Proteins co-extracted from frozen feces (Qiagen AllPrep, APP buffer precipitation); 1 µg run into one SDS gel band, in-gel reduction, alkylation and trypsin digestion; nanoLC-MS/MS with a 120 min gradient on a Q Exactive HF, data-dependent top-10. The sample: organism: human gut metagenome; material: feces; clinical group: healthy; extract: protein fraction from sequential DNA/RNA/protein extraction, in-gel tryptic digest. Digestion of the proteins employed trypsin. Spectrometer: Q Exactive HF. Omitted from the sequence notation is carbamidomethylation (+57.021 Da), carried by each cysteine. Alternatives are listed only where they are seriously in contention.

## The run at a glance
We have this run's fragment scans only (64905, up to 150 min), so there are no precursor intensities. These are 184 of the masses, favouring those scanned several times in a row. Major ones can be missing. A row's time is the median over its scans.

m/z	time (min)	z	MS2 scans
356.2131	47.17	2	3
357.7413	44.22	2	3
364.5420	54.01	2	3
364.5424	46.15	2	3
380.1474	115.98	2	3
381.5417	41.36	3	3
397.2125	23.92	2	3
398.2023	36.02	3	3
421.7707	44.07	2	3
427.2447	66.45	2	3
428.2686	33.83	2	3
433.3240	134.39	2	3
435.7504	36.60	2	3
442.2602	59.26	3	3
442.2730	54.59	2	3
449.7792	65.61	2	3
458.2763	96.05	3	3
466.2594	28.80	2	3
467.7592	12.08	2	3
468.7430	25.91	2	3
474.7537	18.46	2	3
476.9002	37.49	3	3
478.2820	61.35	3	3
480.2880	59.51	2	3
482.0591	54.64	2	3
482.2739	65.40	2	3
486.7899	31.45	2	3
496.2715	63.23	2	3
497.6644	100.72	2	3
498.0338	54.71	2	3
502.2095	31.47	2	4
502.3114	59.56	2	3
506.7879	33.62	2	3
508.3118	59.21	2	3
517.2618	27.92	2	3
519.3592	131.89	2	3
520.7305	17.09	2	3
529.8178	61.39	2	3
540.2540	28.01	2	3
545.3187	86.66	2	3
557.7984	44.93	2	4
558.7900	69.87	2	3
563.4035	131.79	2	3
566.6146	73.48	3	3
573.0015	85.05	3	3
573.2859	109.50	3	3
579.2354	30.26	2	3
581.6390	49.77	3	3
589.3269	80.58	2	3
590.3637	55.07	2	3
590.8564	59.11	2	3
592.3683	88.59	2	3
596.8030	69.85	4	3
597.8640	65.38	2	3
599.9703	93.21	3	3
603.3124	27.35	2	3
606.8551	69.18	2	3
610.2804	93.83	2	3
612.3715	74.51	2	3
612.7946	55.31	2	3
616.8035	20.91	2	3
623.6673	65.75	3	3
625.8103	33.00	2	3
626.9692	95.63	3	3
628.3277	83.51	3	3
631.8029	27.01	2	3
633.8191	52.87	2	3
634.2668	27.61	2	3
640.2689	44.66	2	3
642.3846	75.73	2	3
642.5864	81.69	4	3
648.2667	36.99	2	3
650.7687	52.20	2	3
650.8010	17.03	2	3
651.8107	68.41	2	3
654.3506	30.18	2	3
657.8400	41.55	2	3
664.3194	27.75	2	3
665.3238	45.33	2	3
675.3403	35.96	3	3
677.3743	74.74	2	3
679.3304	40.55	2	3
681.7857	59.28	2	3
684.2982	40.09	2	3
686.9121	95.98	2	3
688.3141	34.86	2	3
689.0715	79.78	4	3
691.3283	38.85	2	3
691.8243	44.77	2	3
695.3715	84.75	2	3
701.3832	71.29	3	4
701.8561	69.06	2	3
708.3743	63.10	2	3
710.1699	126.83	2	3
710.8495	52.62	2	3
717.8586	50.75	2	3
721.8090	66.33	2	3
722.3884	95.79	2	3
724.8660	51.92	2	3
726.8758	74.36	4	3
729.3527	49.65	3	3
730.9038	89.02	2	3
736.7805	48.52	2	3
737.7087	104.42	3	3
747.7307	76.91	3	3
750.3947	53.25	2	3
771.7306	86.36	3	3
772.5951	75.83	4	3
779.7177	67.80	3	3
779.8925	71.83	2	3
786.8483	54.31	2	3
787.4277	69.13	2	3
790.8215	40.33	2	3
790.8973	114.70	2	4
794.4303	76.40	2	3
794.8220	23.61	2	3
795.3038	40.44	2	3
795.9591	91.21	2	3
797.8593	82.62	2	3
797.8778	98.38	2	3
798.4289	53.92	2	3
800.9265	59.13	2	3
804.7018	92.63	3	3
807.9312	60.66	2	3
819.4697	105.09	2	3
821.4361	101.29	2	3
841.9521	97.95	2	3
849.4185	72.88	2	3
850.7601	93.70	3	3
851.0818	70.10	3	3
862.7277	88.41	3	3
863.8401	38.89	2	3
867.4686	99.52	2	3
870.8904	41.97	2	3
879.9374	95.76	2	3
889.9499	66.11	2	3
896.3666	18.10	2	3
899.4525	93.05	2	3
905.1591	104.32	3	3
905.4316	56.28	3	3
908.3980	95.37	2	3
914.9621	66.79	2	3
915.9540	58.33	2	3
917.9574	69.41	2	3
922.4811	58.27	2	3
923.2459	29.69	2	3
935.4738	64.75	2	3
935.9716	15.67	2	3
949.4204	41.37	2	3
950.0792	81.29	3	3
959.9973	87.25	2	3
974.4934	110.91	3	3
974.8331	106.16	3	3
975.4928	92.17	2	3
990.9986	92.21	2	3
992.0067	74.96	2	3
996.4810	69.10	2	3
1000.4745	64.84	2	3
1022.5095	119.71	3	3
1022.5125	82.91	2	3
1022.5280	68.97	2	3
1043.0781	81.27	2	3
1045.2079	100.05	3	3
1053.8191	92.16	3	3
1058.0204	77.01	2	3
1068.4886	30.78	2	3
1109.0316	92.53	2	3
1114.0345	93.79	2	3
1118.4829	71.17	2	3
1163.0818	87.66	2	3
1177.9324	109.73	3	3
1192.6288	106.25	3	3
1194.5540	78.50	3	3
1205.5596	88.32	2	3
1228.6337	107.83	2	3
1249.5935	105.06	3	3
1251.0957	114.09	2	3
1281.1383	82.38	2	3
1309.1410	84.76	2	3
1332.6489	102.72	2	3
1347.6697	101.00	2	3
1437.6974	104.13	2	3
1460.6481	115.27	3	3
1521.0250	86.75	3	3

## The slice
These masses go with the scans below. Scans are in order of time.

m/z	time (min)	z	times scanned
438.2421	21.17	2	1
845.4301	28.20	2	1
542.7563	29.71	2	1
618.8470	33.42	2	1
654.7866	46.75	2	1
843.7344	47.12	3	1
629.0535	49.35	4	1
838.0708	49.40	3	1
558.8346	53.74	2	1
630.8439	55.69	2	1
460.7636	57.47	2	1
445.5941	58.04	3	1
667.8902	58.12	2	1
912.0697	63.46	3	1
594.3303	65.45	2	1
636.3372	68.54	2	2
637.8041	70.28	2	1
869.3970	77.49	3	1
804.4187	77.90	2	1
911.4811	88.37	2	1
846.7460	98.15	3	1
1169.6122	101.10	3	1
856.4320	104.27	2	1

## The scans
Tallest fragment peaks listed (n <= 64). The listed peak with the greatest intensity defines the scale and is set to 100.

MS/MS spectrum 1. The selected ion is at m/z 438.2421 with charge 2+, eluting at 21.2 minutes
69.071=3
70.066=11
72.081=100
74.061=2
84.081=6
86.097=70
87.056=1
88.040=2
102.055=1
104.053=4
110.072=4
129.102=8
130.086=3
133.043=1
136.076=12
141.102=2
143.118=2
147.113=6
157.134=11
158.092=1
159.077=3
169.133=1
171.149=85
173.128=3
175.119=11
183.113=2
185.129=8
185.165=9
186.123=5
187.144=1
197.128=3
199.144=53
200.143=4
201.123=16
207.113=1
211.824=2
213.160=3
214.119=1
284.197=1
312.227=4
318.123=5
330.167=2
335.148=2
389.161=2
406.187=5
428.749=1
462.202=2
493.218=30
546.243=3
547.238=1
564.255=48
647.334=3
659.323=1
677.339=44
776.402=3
Peptide call: VVIASACR (prob. 99%)
Peak identities: imm. V (72.08), imm. L/I (86.10), imm. C(cam) (133.04), IA-CO internal (157.13), y1-NH3 (158.09), AS internal (159.08), a2 (171.15), y1 (175.12), IA internal (185.13), VI-CO internal (185.17), b2 (199.14), VI internal (213.16), VIA internal (284.20), b3 (312.23), y2-NH3 (318.12), y6-H2O 2+ (330.17), y2 (335.15), y3-NH3 (389.16), y3 (406.19), y4 (493.22), y5-H2O (546.24), y5 (564.26), y6-H2O (659.32), y6 (677.34), y7 (776.40)

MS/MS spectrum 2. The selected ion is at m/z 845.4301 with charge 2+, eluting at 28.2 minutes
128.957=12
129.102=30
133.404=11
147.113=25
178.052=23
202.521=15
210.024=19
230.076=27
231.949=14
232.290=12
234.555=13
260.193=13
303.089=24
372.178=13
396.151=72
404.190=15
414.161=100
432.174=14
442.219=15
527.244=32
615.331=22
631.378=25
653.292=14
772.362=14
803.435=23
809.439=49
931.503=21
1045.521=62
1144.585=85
Peptide call: DNTTIVNGAGDKENIK isolated at M+1 (prob. 99%)
Peak identities: y1-H2O (129.10), y1 (147.11), b2 (230.08), y2 (260.19), b4-H2O (414.16), b4 (432.17), b5-H2O (527.24), y5 (631.38), y7 (803.44), y9 (931.50), y10 (1045.52), y11 (1144.59)

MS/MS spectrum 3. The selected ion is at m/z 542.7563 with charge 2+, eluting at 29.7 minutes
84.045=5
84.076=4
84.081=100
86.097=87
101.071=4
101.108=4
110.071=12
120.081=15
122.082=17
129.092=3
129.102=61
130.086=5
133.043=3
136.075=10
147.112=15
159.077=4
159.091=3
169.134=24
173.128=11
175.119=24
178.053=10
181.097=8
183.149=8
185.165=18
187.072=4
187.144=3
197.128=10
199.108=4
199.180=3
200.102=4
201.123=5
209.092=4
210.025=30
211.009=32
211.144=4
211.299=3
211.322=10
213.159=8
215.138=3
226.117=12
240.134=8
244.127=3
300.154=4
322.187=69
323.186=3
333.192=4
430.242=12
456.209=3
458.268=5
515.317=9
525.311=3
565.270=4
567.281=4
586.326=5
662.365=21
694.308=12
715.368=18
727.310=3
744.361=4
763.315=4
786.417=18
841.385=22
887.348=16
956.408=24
Peptide call: KDFEQDFR (prob. 99%)
Peak identities: imm. E-H2O (84.05), imm. K-NH3 (84.08), imm. Q (101.07), a1 (101.11), imm. F (120.08), y1 (175.12), b2-H2O (226.12), b2 (244.13), y2 (322.19), y4 (565.27), y5 (694.31), b6 (763.32), y6 (841.39), y7 (956.41)
Likely interfering peptide: ADLAEQSPVR, 2+, precursor 543.28. Ions: b2 (187.07), b3 (300.15), y4 (458.27), y5 (586.33), y6 (715.37)

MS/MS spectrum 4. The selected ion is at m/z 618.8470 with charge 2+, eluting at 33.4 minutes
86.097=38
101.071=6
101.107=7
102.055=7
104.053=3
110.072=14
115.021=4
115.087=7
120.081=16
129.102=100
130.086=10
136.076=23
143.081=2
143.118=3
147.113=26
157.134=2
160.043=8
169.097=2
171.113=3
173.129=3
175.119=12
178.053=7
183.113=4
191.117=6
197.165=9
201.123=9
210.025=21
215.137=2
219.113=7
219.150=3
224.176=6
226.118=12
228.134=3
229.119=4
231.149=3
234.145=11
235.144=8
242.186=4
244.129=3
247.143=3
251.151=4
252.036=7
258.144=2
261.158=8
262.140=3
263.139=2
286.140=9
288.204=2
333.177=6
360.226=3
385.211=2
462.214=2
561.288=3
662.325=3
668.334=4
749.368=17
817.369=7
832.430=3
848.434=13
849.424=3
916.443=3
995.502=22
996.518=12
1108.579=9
Peptide call: KLFVSTVEADK (prob. 99%)
Peak identities: imm. L/I (86.10), a1 (101.11), imm. E (102.06), imm. F (120.08), y1-H2O (129.10), y1-NH3 (130.09), y1 (147.11), b2-H2O (224.18), b2 (242.19), y2-H2O (244.13), y2 (262.14), y3 (333.18), LFV internal (360.23), y4 (462.21), y5 (561.29), y6 (662.33), y7 (749.37), y8 (848.43), y9 (995.50), y10 (1108.58)

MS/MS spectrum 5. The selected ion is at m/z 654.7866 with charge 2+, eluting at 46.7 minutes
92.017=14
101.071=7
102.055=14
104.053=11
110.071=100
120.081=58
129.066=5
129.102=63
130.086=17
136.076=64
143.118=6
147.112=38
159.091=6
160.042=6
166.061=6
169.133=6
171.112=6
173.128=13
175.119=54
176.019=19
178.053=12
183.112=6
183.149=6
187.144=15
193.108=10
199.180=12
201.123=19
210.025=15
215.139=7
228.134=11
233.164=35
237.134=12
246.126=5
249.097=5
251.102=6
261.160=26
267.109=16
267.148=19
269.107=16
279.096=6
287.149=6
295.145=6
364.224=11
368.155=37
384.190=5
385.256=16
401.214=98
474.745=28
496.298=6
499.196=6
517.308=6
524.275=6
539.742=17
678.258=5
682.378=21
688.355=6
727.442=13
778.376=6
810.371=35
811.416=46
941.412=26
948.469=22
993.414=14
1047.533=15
Peptide call: TEHMFFDPER (prob. 99%)
Peak identities: imm. E (102.06), imm. M (104.05), imm. H (110.07), imm. F (120.08), y1 (175.12), b3 (368.16), y3-NH3 (384.19), y3 (401.21), b4 (499.20), y8 2+ (539.74), y6 (810.37), y7 (941.41)

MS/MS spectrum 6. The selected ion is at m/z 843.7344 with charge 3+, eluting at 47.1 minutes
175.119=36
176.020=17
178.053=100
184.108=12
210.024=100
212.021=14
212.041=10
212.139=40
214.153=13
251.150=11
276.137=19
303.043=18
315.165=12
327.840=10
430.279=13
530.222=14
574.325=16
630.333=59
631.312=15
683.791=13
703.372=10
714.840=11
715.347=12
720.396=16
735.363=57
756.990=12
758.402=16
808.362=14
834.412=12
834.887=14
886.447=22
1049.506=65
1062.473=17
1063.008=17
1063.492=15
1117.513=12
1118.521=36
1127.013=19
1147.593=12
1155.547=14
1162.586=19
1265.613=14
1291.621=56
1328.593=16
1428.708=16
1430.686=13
Peptide call: M[Oxidation]KETSSTFTAHEIYQQPATWR isolated at M+1 (prob. 90%)
Peak identities: y1 (175.12), b2-CH4SO (212.14), b2 (276.14), y5 (630.33), b12 2+ (683.79), y11 2+ (714.84), y11 2+ iso1 (715.35), y6 (758.40), y7 (886.45), y8 (1049.51), y19-NH3 2+ (1118.52), y19 2+ (1127.01), y9 (1162.59), y10 (1291.62), y11 (1428.71)

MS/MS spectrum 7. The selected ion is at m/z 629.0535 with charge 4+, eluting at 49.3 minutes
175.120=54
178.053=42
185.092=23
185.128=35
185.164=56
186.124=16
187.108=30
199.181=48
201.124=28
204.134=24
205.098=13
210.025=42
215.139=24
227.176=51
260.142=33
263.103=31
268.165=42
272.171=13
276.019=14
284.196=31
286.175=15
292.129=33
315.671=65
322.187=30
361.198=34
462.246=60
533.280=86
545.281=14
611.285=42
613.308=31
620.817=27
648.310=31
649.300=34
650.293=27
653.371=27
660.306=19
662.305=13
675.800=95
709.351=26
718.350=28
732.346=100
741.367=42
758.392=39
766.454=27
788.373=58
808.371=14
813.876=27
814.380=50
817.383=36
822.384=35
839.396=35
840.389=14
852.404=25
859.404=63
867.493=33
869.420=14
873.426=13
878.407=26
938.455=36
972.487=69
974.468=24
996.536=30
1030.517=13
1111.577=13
Peptide call: MKETSSTFTAHEIYQQPATWR isolated at M+1 (prob. 95%)
Peak identities: y1 (175.12), b2 (260.14), y5 2+ (315.67), y2 (361.20), y3 (462.25), y4 (533.28), b11 2+ (611.29), y5-NH3 (613.31), b12 2+ (675.80), b13 2+ (732.35), y6-NH3 (741.37), y6 (758.39), b14 2+ (813.88), b14 2+ iso1 (814.38), y7-NH3 (869.42)

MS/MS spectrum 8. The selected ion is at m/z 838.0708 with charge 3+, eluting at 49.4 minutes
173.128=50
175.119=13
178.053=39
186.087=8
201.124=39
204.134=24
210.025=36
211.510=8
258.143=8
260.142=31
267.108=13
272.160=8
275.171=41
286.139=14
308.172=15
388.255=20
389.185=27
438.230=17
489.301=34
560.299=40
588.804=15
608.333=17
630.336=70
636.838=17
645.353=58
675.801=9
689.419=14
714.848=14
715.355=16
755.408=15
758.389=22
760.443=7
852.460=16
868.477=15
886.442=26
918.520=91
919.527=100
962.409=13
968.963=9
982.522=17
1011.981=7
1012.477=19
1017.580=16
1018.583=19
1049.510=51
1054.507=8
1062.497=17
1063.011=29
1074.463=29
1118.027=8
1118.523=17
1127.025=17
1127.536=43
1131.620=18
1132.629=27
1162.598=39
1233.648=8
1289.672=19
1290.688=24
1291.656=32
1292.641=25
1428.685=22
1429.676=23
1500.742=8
Peptide call: MKETSSTFTAHEIYQQPATWR (prob. 99%)
Peak identities: y1 (175.12), b3-H2O 2+ (186.09), y4-H2O 2+ (258.14), b2 (260.14), b3 (389.19), y5 (630.34), b12 2+ (675.80), y11 2+ (714.85), y11 2+ iso1 (715.36), y6 (758.39), y7 (886.44), y17 2+ (1011.98), y8 (1049.51), y18 2+ (1062.50), y19-H2O 2+ (1118.03), y19-NH3 2+ (1118.52), y19 2+ (1127.03), y19 2+ iso1 (1127.54), y9 (1162.60), y10 (1291.66), y11 (1428.69)

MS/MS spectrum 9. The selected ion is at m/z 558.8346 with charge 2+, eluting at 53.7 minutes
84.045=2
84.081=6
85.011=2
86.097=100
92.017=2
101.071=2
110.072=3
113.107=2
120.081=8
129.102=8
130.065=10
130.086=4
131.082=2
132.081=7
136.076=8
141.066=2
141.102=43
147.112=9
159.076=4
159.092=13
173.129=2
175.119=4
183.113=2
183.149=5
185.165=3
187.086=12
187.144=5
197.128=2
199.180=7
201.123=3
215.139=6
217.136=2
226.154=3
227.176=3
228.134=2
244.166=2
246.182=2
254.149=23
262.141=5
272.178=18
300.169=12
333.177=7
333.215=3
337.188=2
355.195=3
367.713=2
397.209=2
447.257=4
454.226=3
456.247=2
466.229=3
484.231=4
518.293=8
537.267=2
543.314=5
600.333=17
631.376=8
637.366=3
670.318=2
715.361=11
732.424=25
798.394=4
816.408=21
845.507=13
Peptide call: GTIITLANSVK (prob. 99%)
Peak identities: imm. K-NH3 (84.08), imm. L/I (86.10), y1-H2O (129.10), y1-NH3 (130.09), a2 (131.08), b2-H2O (141.07), y1 (147.11), b2 (159.08), TI-CO internal (187.14), TI-H2O internal (197.13), II-CO internal (199.18), TI internal (215.14), II internal (227.18), a3 (244.17), y2 (246.18), b3-H2O (254.15), y3 (333.22), y4 (447.26), y5 (518.29), y6 (631.38), y7 (732.42), y8 (845.51)

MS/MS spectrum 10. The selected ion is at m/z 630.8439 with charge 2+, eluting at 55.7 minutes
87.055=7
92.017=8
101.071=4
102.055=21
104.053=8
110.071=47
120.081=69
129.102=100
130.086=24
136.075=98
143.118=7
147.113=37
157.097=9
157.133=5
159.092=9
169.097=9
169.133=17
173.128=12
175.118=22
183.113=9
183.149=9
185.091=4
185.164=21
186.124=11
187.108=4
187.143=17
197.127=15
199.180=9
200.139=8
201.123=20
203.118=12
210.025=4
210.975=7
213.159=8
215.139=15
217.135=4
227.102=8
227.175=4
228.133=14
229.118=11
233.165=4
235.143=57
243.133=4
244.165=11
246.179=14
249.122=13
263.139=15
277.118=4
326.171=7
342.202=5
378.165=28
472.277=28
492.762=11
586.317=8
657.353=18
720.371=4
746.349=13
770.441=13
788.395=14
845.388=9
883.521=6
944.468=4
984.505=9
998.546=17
Peptide call: YVDLIANPEVK (prob. 99%)
Peak identities: imm. N (87.06), imm. E (102.06), y1-H2O (129.10), y1-NH3 (130.09), imm. Y (136.08), y1 (147.11), a2 (235.14), y2 (246.18), b2 (263.14), PEV internal (326.17), DLI internal (342.20), b3 (378.17), y4 (472.28), y5 (586.32), y6 (657.35), y7 (770.44), y8 (883.52), y9 (998.55)

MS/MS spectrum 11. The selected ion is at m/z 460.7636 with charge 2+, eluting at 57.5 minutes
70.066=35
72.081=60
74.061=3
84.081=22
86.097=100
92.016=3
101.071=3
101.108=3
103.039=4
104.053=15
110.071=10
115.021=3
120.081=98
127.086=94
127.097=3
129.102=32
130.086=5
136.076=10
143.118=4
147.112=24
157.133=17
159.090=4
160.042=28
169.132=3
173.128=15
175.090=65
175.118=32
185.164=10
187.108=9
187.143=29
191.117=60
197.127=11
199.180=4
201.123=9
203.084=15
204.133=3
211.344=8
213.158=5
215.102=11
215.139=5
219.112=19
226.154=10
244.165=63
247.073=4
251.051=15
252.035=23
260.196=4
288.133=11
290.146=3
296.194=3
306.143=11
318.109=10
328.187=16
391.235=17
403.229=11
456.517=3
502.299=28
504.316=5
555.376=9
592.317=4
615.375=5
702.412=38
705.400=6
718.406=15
Peptide call: AFSLVIDR (prob. 90%)
Peak identities: imm. V (72.08), imm. L/I (86.10), imm. F (120.08), y1 (175.12), a2 (191.12), b2 (219.11), b3-H2O (288.13), y2 (290.15), b3 (306.14), VID internal (328.19), y3 (403.23), y4 (502.30), y5 (615.38), y6 (702.41)

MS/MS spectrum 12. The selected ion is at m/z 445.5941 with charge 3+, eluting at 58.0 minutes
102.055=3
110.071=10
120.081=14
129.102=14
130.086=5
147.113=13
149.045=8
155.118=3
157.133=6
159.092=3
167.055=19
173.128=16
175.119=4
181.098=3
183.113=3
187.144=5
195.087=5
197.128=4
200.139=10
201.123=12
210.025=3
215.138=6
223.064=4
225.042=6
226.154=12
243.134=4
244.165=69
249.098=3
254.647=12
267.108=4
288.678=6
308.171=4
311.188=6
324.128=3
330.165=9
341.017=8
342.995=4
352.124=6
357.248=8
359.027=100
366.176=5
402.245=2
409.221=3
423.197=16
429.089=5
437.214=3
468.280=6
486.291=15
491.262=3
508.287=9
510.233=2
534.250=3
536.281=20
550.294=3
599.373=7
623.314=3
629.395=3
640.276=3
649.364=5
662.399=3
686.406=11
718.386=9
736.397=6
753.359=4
Peptide call: VEHGILSIEIPK (prob. 99%)
Peak identities: imm. E (102.06), imm. H (110.07), y1-H2O (129.10), y1-NH3 (130.09), y1 (147.11), a2 (201.12), y2-H2O (226.15), y2 (244.17), HGI internal (308.17), EHG internal (324.13), SIE internal (330.17), y3 (357.25), b3 (366.18), b4 (423.20), EHGI internal (437.21), y4-H2O (468.28), y4 (486.29), a5 (508.29), b5 (536.28), y5 (599.37), b6 (649.36), y6 (686.41), b7-H2O (718.39), b7 (736.40)

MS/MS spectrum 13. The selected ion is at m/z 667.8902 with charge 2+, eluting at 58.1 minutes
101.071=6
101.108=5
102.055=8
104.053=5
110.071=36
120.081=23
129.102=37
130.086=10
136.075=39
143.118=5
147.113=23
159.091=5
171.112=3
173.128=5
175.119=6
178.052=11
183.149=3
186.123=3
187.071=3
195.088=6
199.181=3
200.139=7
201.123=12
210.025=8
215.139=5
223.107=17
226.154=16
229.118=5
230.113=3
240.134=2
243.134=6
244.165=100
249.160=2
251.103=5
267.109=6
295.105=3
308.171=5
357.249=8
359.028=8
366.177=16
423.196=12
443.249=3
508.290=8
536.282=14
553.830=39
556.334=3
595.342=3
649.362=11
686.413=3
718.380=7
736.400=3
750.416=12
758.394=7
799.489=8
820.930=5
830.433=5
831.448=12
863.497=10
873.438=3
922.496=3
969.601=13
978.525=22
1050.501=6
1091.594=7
Same neutral mass as scan 12, in a different charge state and at about the same time. The peaks in common include that scan's b4, b5, b6, b7, y1, y2, y3 and y6.
Peptide call: VEHGILSIEIPK (prob. 99%)
Peak identities: imm. K (101.11), imm. E (102.06), imm. H (110.07), y1-H2O (129.10), y1-NH3 (130.09), GI-CO internal (143.12), y1 (147.11), GI internal (171.11), HG internal (195.09), a2 (201.12), IE-CO internal (215.14), y2-H2O (226.15), b2 (229.12), IE internal (243.13), y2 (244.17), EH internal (267.11), HGI internal (308.17), y3 (357.25), b3 (366.18), b4 (423.20), LSIE internal (443.25), a5 (508.29), b5 (536.28), y10 2+ (553.83), b6 (649.36), y6 (686.41), b7-H2O (718.38), b7 (736.40), y7 (799.49), y9 (969.60), b9 (978.53)

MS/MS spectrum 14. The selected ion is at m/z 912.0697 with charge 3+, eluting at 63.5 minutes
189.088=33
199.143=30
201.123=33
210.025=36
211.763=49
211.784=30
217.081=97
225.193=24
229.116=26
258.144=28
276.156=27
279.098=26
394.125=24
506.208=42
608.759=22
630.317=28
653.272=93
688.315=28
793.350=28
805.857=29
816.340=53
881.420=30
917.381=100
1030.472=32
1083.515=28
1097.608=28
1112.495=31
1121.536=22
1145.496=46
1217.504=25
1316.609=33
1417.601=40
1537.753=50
Peptide call: TDYDLTQHQN[Deamidated]VSGQDLTYFDDEK isolated at M+1 (prob. 35%); or TDYDLTQHQNVSGQDLTYFDDEK isolated at M+2 (prob. 35%); or TDYDLTQ[Deamidated]HQNVSGQDLTYFDDEK isolated at M+1 (prob. 10%); or TDYDLTQHQ[Deamidated]NVSGQDLTYFDDEK isolated at M+1 (prob. 10%)
A deamidated peptide is hard to tell from a heavier isotope of the unmodified one.
Peak identities for the first candidate: a2 (189.09), DL-CO internal (201.12), b2 (217.08), DL internal (229.12), y2-H2O (258.14), y2 (276.16), DY internal (279.10), DYD internal (394.13), y4 (506.21), y5 (653.27), y6 (816.34), y7 (917.38), y8 (1030.47), y9 (1145.50), b10 (1217.50), y12 (1417.60)

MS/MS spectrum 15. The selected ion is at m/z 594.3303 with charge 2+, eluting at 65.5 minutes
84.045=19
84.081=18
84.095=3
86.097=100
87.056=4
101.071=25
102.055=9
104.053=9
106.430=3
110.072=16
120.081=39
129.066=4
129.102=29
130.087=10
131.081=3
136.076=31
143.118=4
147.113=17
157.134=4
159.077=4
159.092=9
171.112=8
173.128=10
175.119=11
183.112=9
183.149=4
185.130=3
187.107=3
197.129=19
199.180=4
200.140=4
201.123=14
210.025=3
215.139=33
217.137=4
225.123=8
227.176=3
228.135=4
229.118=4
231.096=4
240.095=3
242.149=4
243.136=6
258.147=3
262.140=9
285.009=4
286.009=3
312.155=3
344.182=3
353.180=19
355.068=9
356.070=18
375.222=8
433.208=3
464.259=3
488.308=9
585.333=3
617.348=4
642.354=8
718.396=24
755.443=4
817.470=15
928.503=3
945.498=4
Peptide call: EIQVTELLDK (prob. 99%)
Peak identities: imm. E-H2O (84.05), imm. K-NH3 (84.08), imm. L/I (86.10), imm. Q (101.07), a1 (102.06), y1-H2O (129.10), y1-NH3 (130.09), y1 (147.11), VT-CO internal (173.13), VT-H2O internal (183.11), LL-CO internal (199.18), QV-CO internal (200.14), VT internal (201.12), a2 (215.14), b2-H2O (225.12), LL internal (227.18), QV internal (228.14), LD internal (229.12), TE internal (231.10), IQ internal (242.15), b2 (243.14), y2 (262.14), TEL internal (344.18), b3-H2O (353.18), y3 (375.22), y8-H2O 2+ (464.26), y4 (488.31), precursor-H2O 2+ (585.33), y5 (617.35), y6 (718.40), y7 (817.47), y8-NH3 (928.50)

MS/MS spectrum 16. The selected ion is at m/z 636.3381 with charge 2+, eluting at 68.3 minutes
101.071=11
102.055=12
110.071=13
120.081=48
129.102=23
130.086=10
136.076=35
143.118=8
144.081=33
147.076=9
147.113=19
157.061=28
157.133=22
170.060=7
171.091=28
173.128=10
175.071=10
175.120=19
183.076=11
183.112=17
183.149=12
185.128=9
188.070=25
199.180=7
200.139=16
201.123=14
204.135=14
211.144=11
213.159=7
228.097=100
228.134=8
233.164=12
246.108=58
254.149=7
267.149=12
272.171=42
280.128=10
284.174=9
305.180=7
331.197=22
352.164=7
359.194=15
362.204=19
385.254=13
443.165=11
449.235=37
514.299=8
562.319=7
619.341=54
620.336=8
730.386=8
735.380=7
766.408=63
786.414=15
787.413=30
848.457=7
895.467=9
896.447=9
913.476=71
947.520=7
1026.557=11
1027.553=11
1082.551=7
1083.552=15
Peptide call: SSAIFFGLSGTGK (prob. 99%)
Peak identities: imm. F (120.08), y1-H2O (129.10), y1-NH3 (130.09), a2 (147.08), y1 (147.11), b2-H2O (157.06), AI-CO internal (157.13), LS-CO internal (173.13), b2 (175.07), LS-H2O internal (183.11), AI internal (185.13), LS internal (201.12), y2 (204.14), b3-H2O (228.10), b3 (246.11), y3 (305.18), a4 (331.20), FFG internal (352.16), b4 (359.19), y4 (362.20), y5 (449.24), y6 (562.32), y7 (619.34), y8 (766.41), y9-H2O (895.47), y9-NH3 (896.45), y9 (913.48), y10 (1026.56), y10 iso1 (1027.55)

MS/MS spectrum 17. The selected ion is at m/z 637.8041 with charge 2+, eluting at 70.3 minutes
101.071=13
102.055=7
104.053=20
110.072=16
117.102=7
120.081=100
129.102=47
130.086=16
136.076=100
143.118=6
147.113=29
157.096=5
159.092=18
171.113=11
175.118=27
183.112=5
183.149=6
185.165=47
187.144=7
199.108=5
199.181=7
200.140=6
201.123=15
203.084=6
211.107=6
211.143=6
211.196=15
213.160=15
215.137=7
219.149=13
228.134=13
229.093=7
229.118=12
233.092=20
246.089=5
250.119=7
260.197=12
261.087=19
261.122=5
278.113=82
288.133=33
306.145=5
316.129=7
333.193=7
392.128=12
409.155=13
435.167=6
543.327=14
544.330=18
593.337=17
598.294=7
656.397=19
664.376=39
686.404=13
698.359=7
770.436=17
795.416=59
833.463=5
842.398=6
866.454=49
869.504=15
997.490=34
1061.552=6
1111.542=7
Peptide call: YNMAMAFTGIR (prob. 99%)
Peak identities: imm. M (104.05), imm. F (120.08), imm. Y (136.08), GI-CO internal (143.12), GI internal (171.11), y1 (175.12), MA internal (203.08), NM internal (246.09), a2 (250.12), b2-NH3 (261.09), b2 (278.11), FTG-H2O internal (288.13), FTG internal (306.15), b3-NH3 (392.13), b3 (409.16), y5 (593.34), y6 (664.38), y7 (795.42), y8 (866.45), y9 (997.49), y10 (1111.54)

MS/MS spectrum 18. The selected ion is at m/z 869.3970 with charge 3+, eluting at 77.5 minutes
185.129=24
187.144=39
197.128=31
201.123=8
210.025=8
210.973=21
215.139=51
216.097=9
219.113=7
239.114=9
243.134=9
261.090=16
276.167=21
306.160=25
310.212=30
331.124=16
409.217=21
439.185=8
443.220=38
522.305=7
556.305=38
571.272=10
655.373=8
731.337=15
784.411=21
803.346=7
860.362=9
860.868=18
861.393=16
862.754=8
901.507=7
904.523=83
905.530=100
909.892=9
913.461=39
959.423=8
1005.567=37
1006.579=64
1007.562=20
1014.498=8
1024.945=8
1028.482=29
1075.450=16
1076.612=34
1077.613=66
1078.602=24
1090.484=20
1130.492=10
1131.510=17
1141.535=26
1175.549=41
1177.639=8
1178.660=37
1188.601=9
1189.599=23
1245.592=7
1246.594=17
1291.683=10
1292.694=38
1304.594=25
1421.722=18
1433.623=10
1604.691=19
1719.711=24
Peptide call: ITLETN[Deamidated]DVDGNEEFDEEVLHMR (prob. 55%); or ITLETNDVDGNEEFDEEVLHMR isolated at M+1 (prob. 30%); or ITLETNDVDGN[Deamidated]EEFDEEVLHMR (prob. 10%)
Peak identities for the first candidate: a2 (187.14), b2-H2O (197.13), b2 (215.14), y2 (306.16), b3-H2O (310.21), y3 (443.22), y4 (556.31), y5 (655.37), y6 (784.41), y14 2+ (860.36), y14 2+ iso1 (860.87), y15 2+ (909.89), y7 (913.46), y17 2+ (1024.95), y8 (1028.48), y18 2+ (1075.45), y9 (1175.55), y10 (1304.59), y11 (1433.62), y13 (1604.69), y14 (1719.71)

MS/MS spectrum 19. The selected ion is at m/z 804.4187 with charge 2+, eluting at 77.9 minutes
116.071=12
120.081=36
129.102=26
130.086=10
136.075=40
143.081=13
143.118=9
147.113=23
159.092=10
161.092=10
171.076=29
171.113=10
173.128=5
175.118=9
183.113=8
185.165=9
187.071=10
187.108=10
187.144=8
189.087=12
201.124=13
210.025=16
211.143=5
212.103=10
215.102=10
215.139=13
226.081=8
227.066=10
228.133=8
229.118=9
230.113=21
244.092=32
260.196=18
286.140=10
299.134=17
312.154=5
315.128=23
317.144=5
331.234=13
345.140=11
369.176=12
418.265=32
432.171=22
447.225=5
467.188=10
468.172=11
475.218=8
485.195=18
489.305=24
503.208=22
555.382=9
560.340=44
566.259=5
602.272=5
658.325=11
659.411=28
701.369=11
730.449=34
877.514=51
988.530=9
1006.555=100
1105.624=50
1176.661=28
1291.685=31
Peptide call: STQDAVEFAVAASALK (prob. 99%)
Peak identities: imm. F (120.08), y1-H2O (129.10), y1-NH3 (130.09), AA internal (143.08), AV-CO internal (143.12), y1 (147.11), a2 (161.09), b2-H2O (171.08), AV internal (171.11), DA internal (187.07), b2 (189.09), VE-CO internal (201.12), TQ-H2O internal (212.10), VE internal (229.12), TQ internal (230.11), QD internal (244.09), y2 (260.20), DAV internal (286.14), b3-H2O (299.13), QDA internal (315.13), b3 (317.14), y3 (331.23), TQD internal (345.14), y4 (418.27), b4 (432.17), AVEF internal (447.23), a5 (475.22), b5-H2O (485.20), y5 (489.31), b5 (503.21), y6 (560.34), b6 (602.27), y7 (659.41), y14-H2O 2+ (701.37), y8 (730.45), y9 (877.51), y10 (1006.56), y11 (1105.62), y12 (1176.66), y13 (1291.69)

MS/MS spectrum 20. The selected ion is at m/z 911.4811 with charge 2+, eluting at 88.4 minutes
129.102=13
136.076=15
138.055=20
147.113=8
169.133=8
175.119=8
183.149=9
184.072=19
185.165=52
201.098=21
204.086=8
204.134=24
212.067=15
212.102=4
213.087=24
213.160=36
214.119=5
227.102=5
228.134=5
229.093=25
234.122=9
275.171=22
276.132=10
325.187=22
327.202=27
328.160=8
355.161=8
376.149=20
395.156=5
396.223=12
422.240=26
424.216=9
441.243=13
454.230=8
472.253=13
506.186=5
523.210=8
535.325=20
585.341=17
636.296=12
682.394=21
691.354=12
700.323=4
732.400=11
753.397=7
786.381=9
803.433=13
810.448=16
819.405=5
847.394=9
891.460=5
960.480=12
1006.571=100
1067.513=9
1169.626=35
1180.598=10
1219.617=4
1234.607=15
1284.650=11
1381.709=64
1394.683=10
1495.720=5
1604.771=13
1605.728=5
Peptide call: IVNNPDYPVQFLFAGK (prob. 99%)
Peak identities: y1-H2O (129.10), imm. Y (136.08), y1 (147.11), a2 (185.17), NN-CO internal (201.10), y2 (204.13), NP internal (212.10), PD internal (213.09), b2 (213.16), VN internal (214.12), VQ internal (228.13), NN internal (229.09), y3 (275.17), QF internal (276.13), PVQ internal (325.19), b3 (327.20), VNN internal (328.16), PDY internal (376.15), y4 (422.24), b4-NH3 (424.22), b4 (441.24), PVQF internal (472.25), y5 (535.33), PVQFL internal (585.34), b6-NH3 (636.30), y6 (682.39), y12 2+ (691.35), y7 (810.45), y9 (1006.57), y10 (1169.63), y11 (1284.65), y12 (1381.71)

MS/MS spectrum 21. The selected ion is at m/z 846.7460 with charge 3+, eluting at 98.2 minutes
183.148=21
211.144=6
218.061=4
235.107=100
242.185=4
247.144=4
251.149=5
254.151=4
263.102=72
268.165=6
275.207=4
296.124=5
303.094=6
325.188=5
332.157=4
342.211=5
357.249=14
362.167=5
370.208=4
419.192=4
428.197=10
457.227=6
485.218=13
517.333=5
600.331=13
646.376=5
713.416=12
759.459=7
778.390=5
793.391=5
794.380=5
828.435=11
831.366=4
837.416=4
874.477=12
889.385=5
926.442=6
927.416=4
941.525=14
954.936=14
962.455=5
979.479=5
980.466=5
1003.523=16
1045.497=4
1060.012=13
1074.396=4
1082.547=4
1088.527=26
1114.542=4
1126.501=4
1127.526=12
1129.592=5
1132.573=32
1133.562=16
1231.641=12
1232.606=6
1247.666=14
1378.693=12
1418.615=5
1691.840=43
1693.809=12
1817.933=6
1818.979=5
Peptide call: DFVGPLGCPSEFVEEDIEELKK isolated at M+1 (prob. 99%)
Peak identities: PL-CO internal (183.15), PL internal (211.14), GC internal (218.06), a2 (235.11), LK internal (242.19), FV internal (247.14), VGP internal (254.15), b2 (263.10), GPL internal (268.17), y2 (275.21), GPLG internal (325.19), b3 (362.17), b4 (419.19), PLGC internal (428.20), y4 (517.33), y5 (646.38), y6 (759.46), y14-H2O 2+ (837.42), y7 (874.48), y15 2+ (926.44), y16 2+ (954.94), y8 (1003.52), y18 2+ (1060.01), y19 2+ (1088.53), y9 (1132.57), y10 (1231.64), y11 (1378.69), y14 (1691.84)

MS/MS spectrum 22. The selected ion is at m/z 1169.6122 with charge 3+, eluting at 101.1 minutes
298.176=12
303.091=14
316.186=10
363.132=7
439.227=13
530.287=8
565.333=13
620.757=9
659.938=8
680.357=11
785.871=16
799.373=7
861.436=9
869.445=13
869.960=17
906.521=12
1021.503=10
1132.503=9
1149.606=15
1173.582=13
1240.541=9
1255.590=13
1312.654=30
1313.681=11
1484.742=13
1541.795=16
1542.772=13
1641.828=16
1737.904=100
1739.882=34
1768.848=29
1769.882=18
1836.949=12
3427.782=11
Peptide call: TITVDGDACAKPQNVVVPVGTAYQDILDYVGVK isolated at M+1 (prob. 90%)
Peak identities: b3-H2O (298.18), b3 (316.19), PQNV internal (439.23), b5 (530.29), y5 (565.33), y6 (680.36), b15 2+ (785.87), y16 2+ (869.45), y8 (906.52), b11 (1132.50), y10 (1149.61), y11 (1312.65), y13 (1484.74), y14 (1541.80), y16 (1737.90), b17 (1768.85), y17 (1836.95)

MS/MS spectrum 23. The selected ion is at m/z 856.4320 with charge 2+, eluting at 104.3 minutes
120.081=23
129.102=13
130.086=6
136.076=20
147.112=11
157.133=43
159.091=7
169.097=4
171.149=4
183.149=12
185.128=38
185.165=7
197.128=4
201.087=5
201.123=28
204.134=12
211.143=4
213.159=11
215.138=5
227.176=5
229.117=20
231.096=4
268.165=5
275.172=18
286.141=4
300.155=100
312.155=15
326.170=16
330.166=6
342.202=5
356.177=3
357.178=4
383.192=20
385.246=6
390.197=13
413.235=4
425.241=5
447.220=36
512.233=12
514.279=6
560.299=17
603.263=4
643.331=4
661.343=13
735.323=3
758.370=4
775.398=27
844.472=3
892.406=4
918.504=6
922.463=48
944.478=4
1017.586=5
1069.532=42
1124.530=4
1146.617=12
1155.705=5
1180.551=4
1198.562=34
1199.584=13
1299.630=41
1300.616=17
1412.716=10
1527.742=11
Peptide call: ALDLTEFFNTLGDAGK (prob. 99%)
Peak identities: imm. F (120.08), y1-H2O (129.10), y1-NH3 (130.09), y1 (147.11), a2 (157.13), b2 (185.13), LT-H2O internal (197.13), LD-CO internal (201.12), y2 (204.13), LT internal (215.14), LD internal (229.12), TE internal (231.10), y3 (275.17), LGD internal (286.14), b3 (300.16), DLT-H2O internal (312.16), DLT internal (330.17), LDL internal (342.20), LGDA internal (357.18), a4 (385.25), y4 (390.20), b4 (413.24), y5 (447.22), b5 (514.28), y6 (560.30), b6 (643.33), y7 (661.34), y8-NH3 (758.37), y8 (775.40), y9 (922.46), y10 (1069.53), y11-H2O (1180.55), y11 (1198.56), y12 (1299.63), y13 (1412.72), y14 (1527.74)

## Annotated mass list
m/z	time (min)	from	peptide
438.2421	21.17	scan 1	VVIASACR
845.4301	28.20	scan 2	DNTTIVNGAGDKENIK isolated at M+1
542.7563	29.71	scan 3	KDFEQDFR
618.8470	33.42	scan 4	KLFVSTVEADK
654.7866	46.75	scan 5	TEHMFFDPER
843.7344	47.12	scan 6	M[Oxidation]KETSSTFTAHEIYQQPATWR isolated at M+1
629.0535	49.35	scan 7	MKETSSTFTAHEIYQQPATWR isolated at M+1
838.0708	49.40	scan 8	MKETSSTFTAHEIYQQPATWR
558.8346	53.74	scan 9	GTIITLANSVK
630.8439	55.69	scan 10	YVDLIANPEVK
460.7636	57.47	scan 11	AFSLVIDR
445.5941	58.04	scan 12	VEHGILSIEIPK
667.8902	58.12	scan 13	VEHGILSIEIPK
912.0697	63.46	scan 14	TDYDLTQHQN[Deamidated]VSGQDLTYFDDEK isolated at M+1 (uncertain)
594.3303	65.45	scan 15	EIQVTELLDK
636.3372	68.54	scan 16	SSAIFFGLSGTGK
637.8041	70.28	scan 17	YNMAMAFTGIR
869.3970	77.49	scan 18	ITLETN[Deamidated]DVDGNEEFDEEVLHMR (modification uncertain)
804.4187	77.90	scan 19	STQDAVEFAVAASALK
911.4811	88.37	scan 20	IVNNPDYPVQFLFAGK
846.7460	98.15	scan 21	DFVGPLGCPSEFVEEDIEELKK isolated at M+1
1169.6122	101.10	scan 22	TITVDGDACAKPQNVVVPVGTAYQDILDYVGVK isolated at M+1
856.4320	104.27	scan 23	ALDLTEFFNTLGDAGK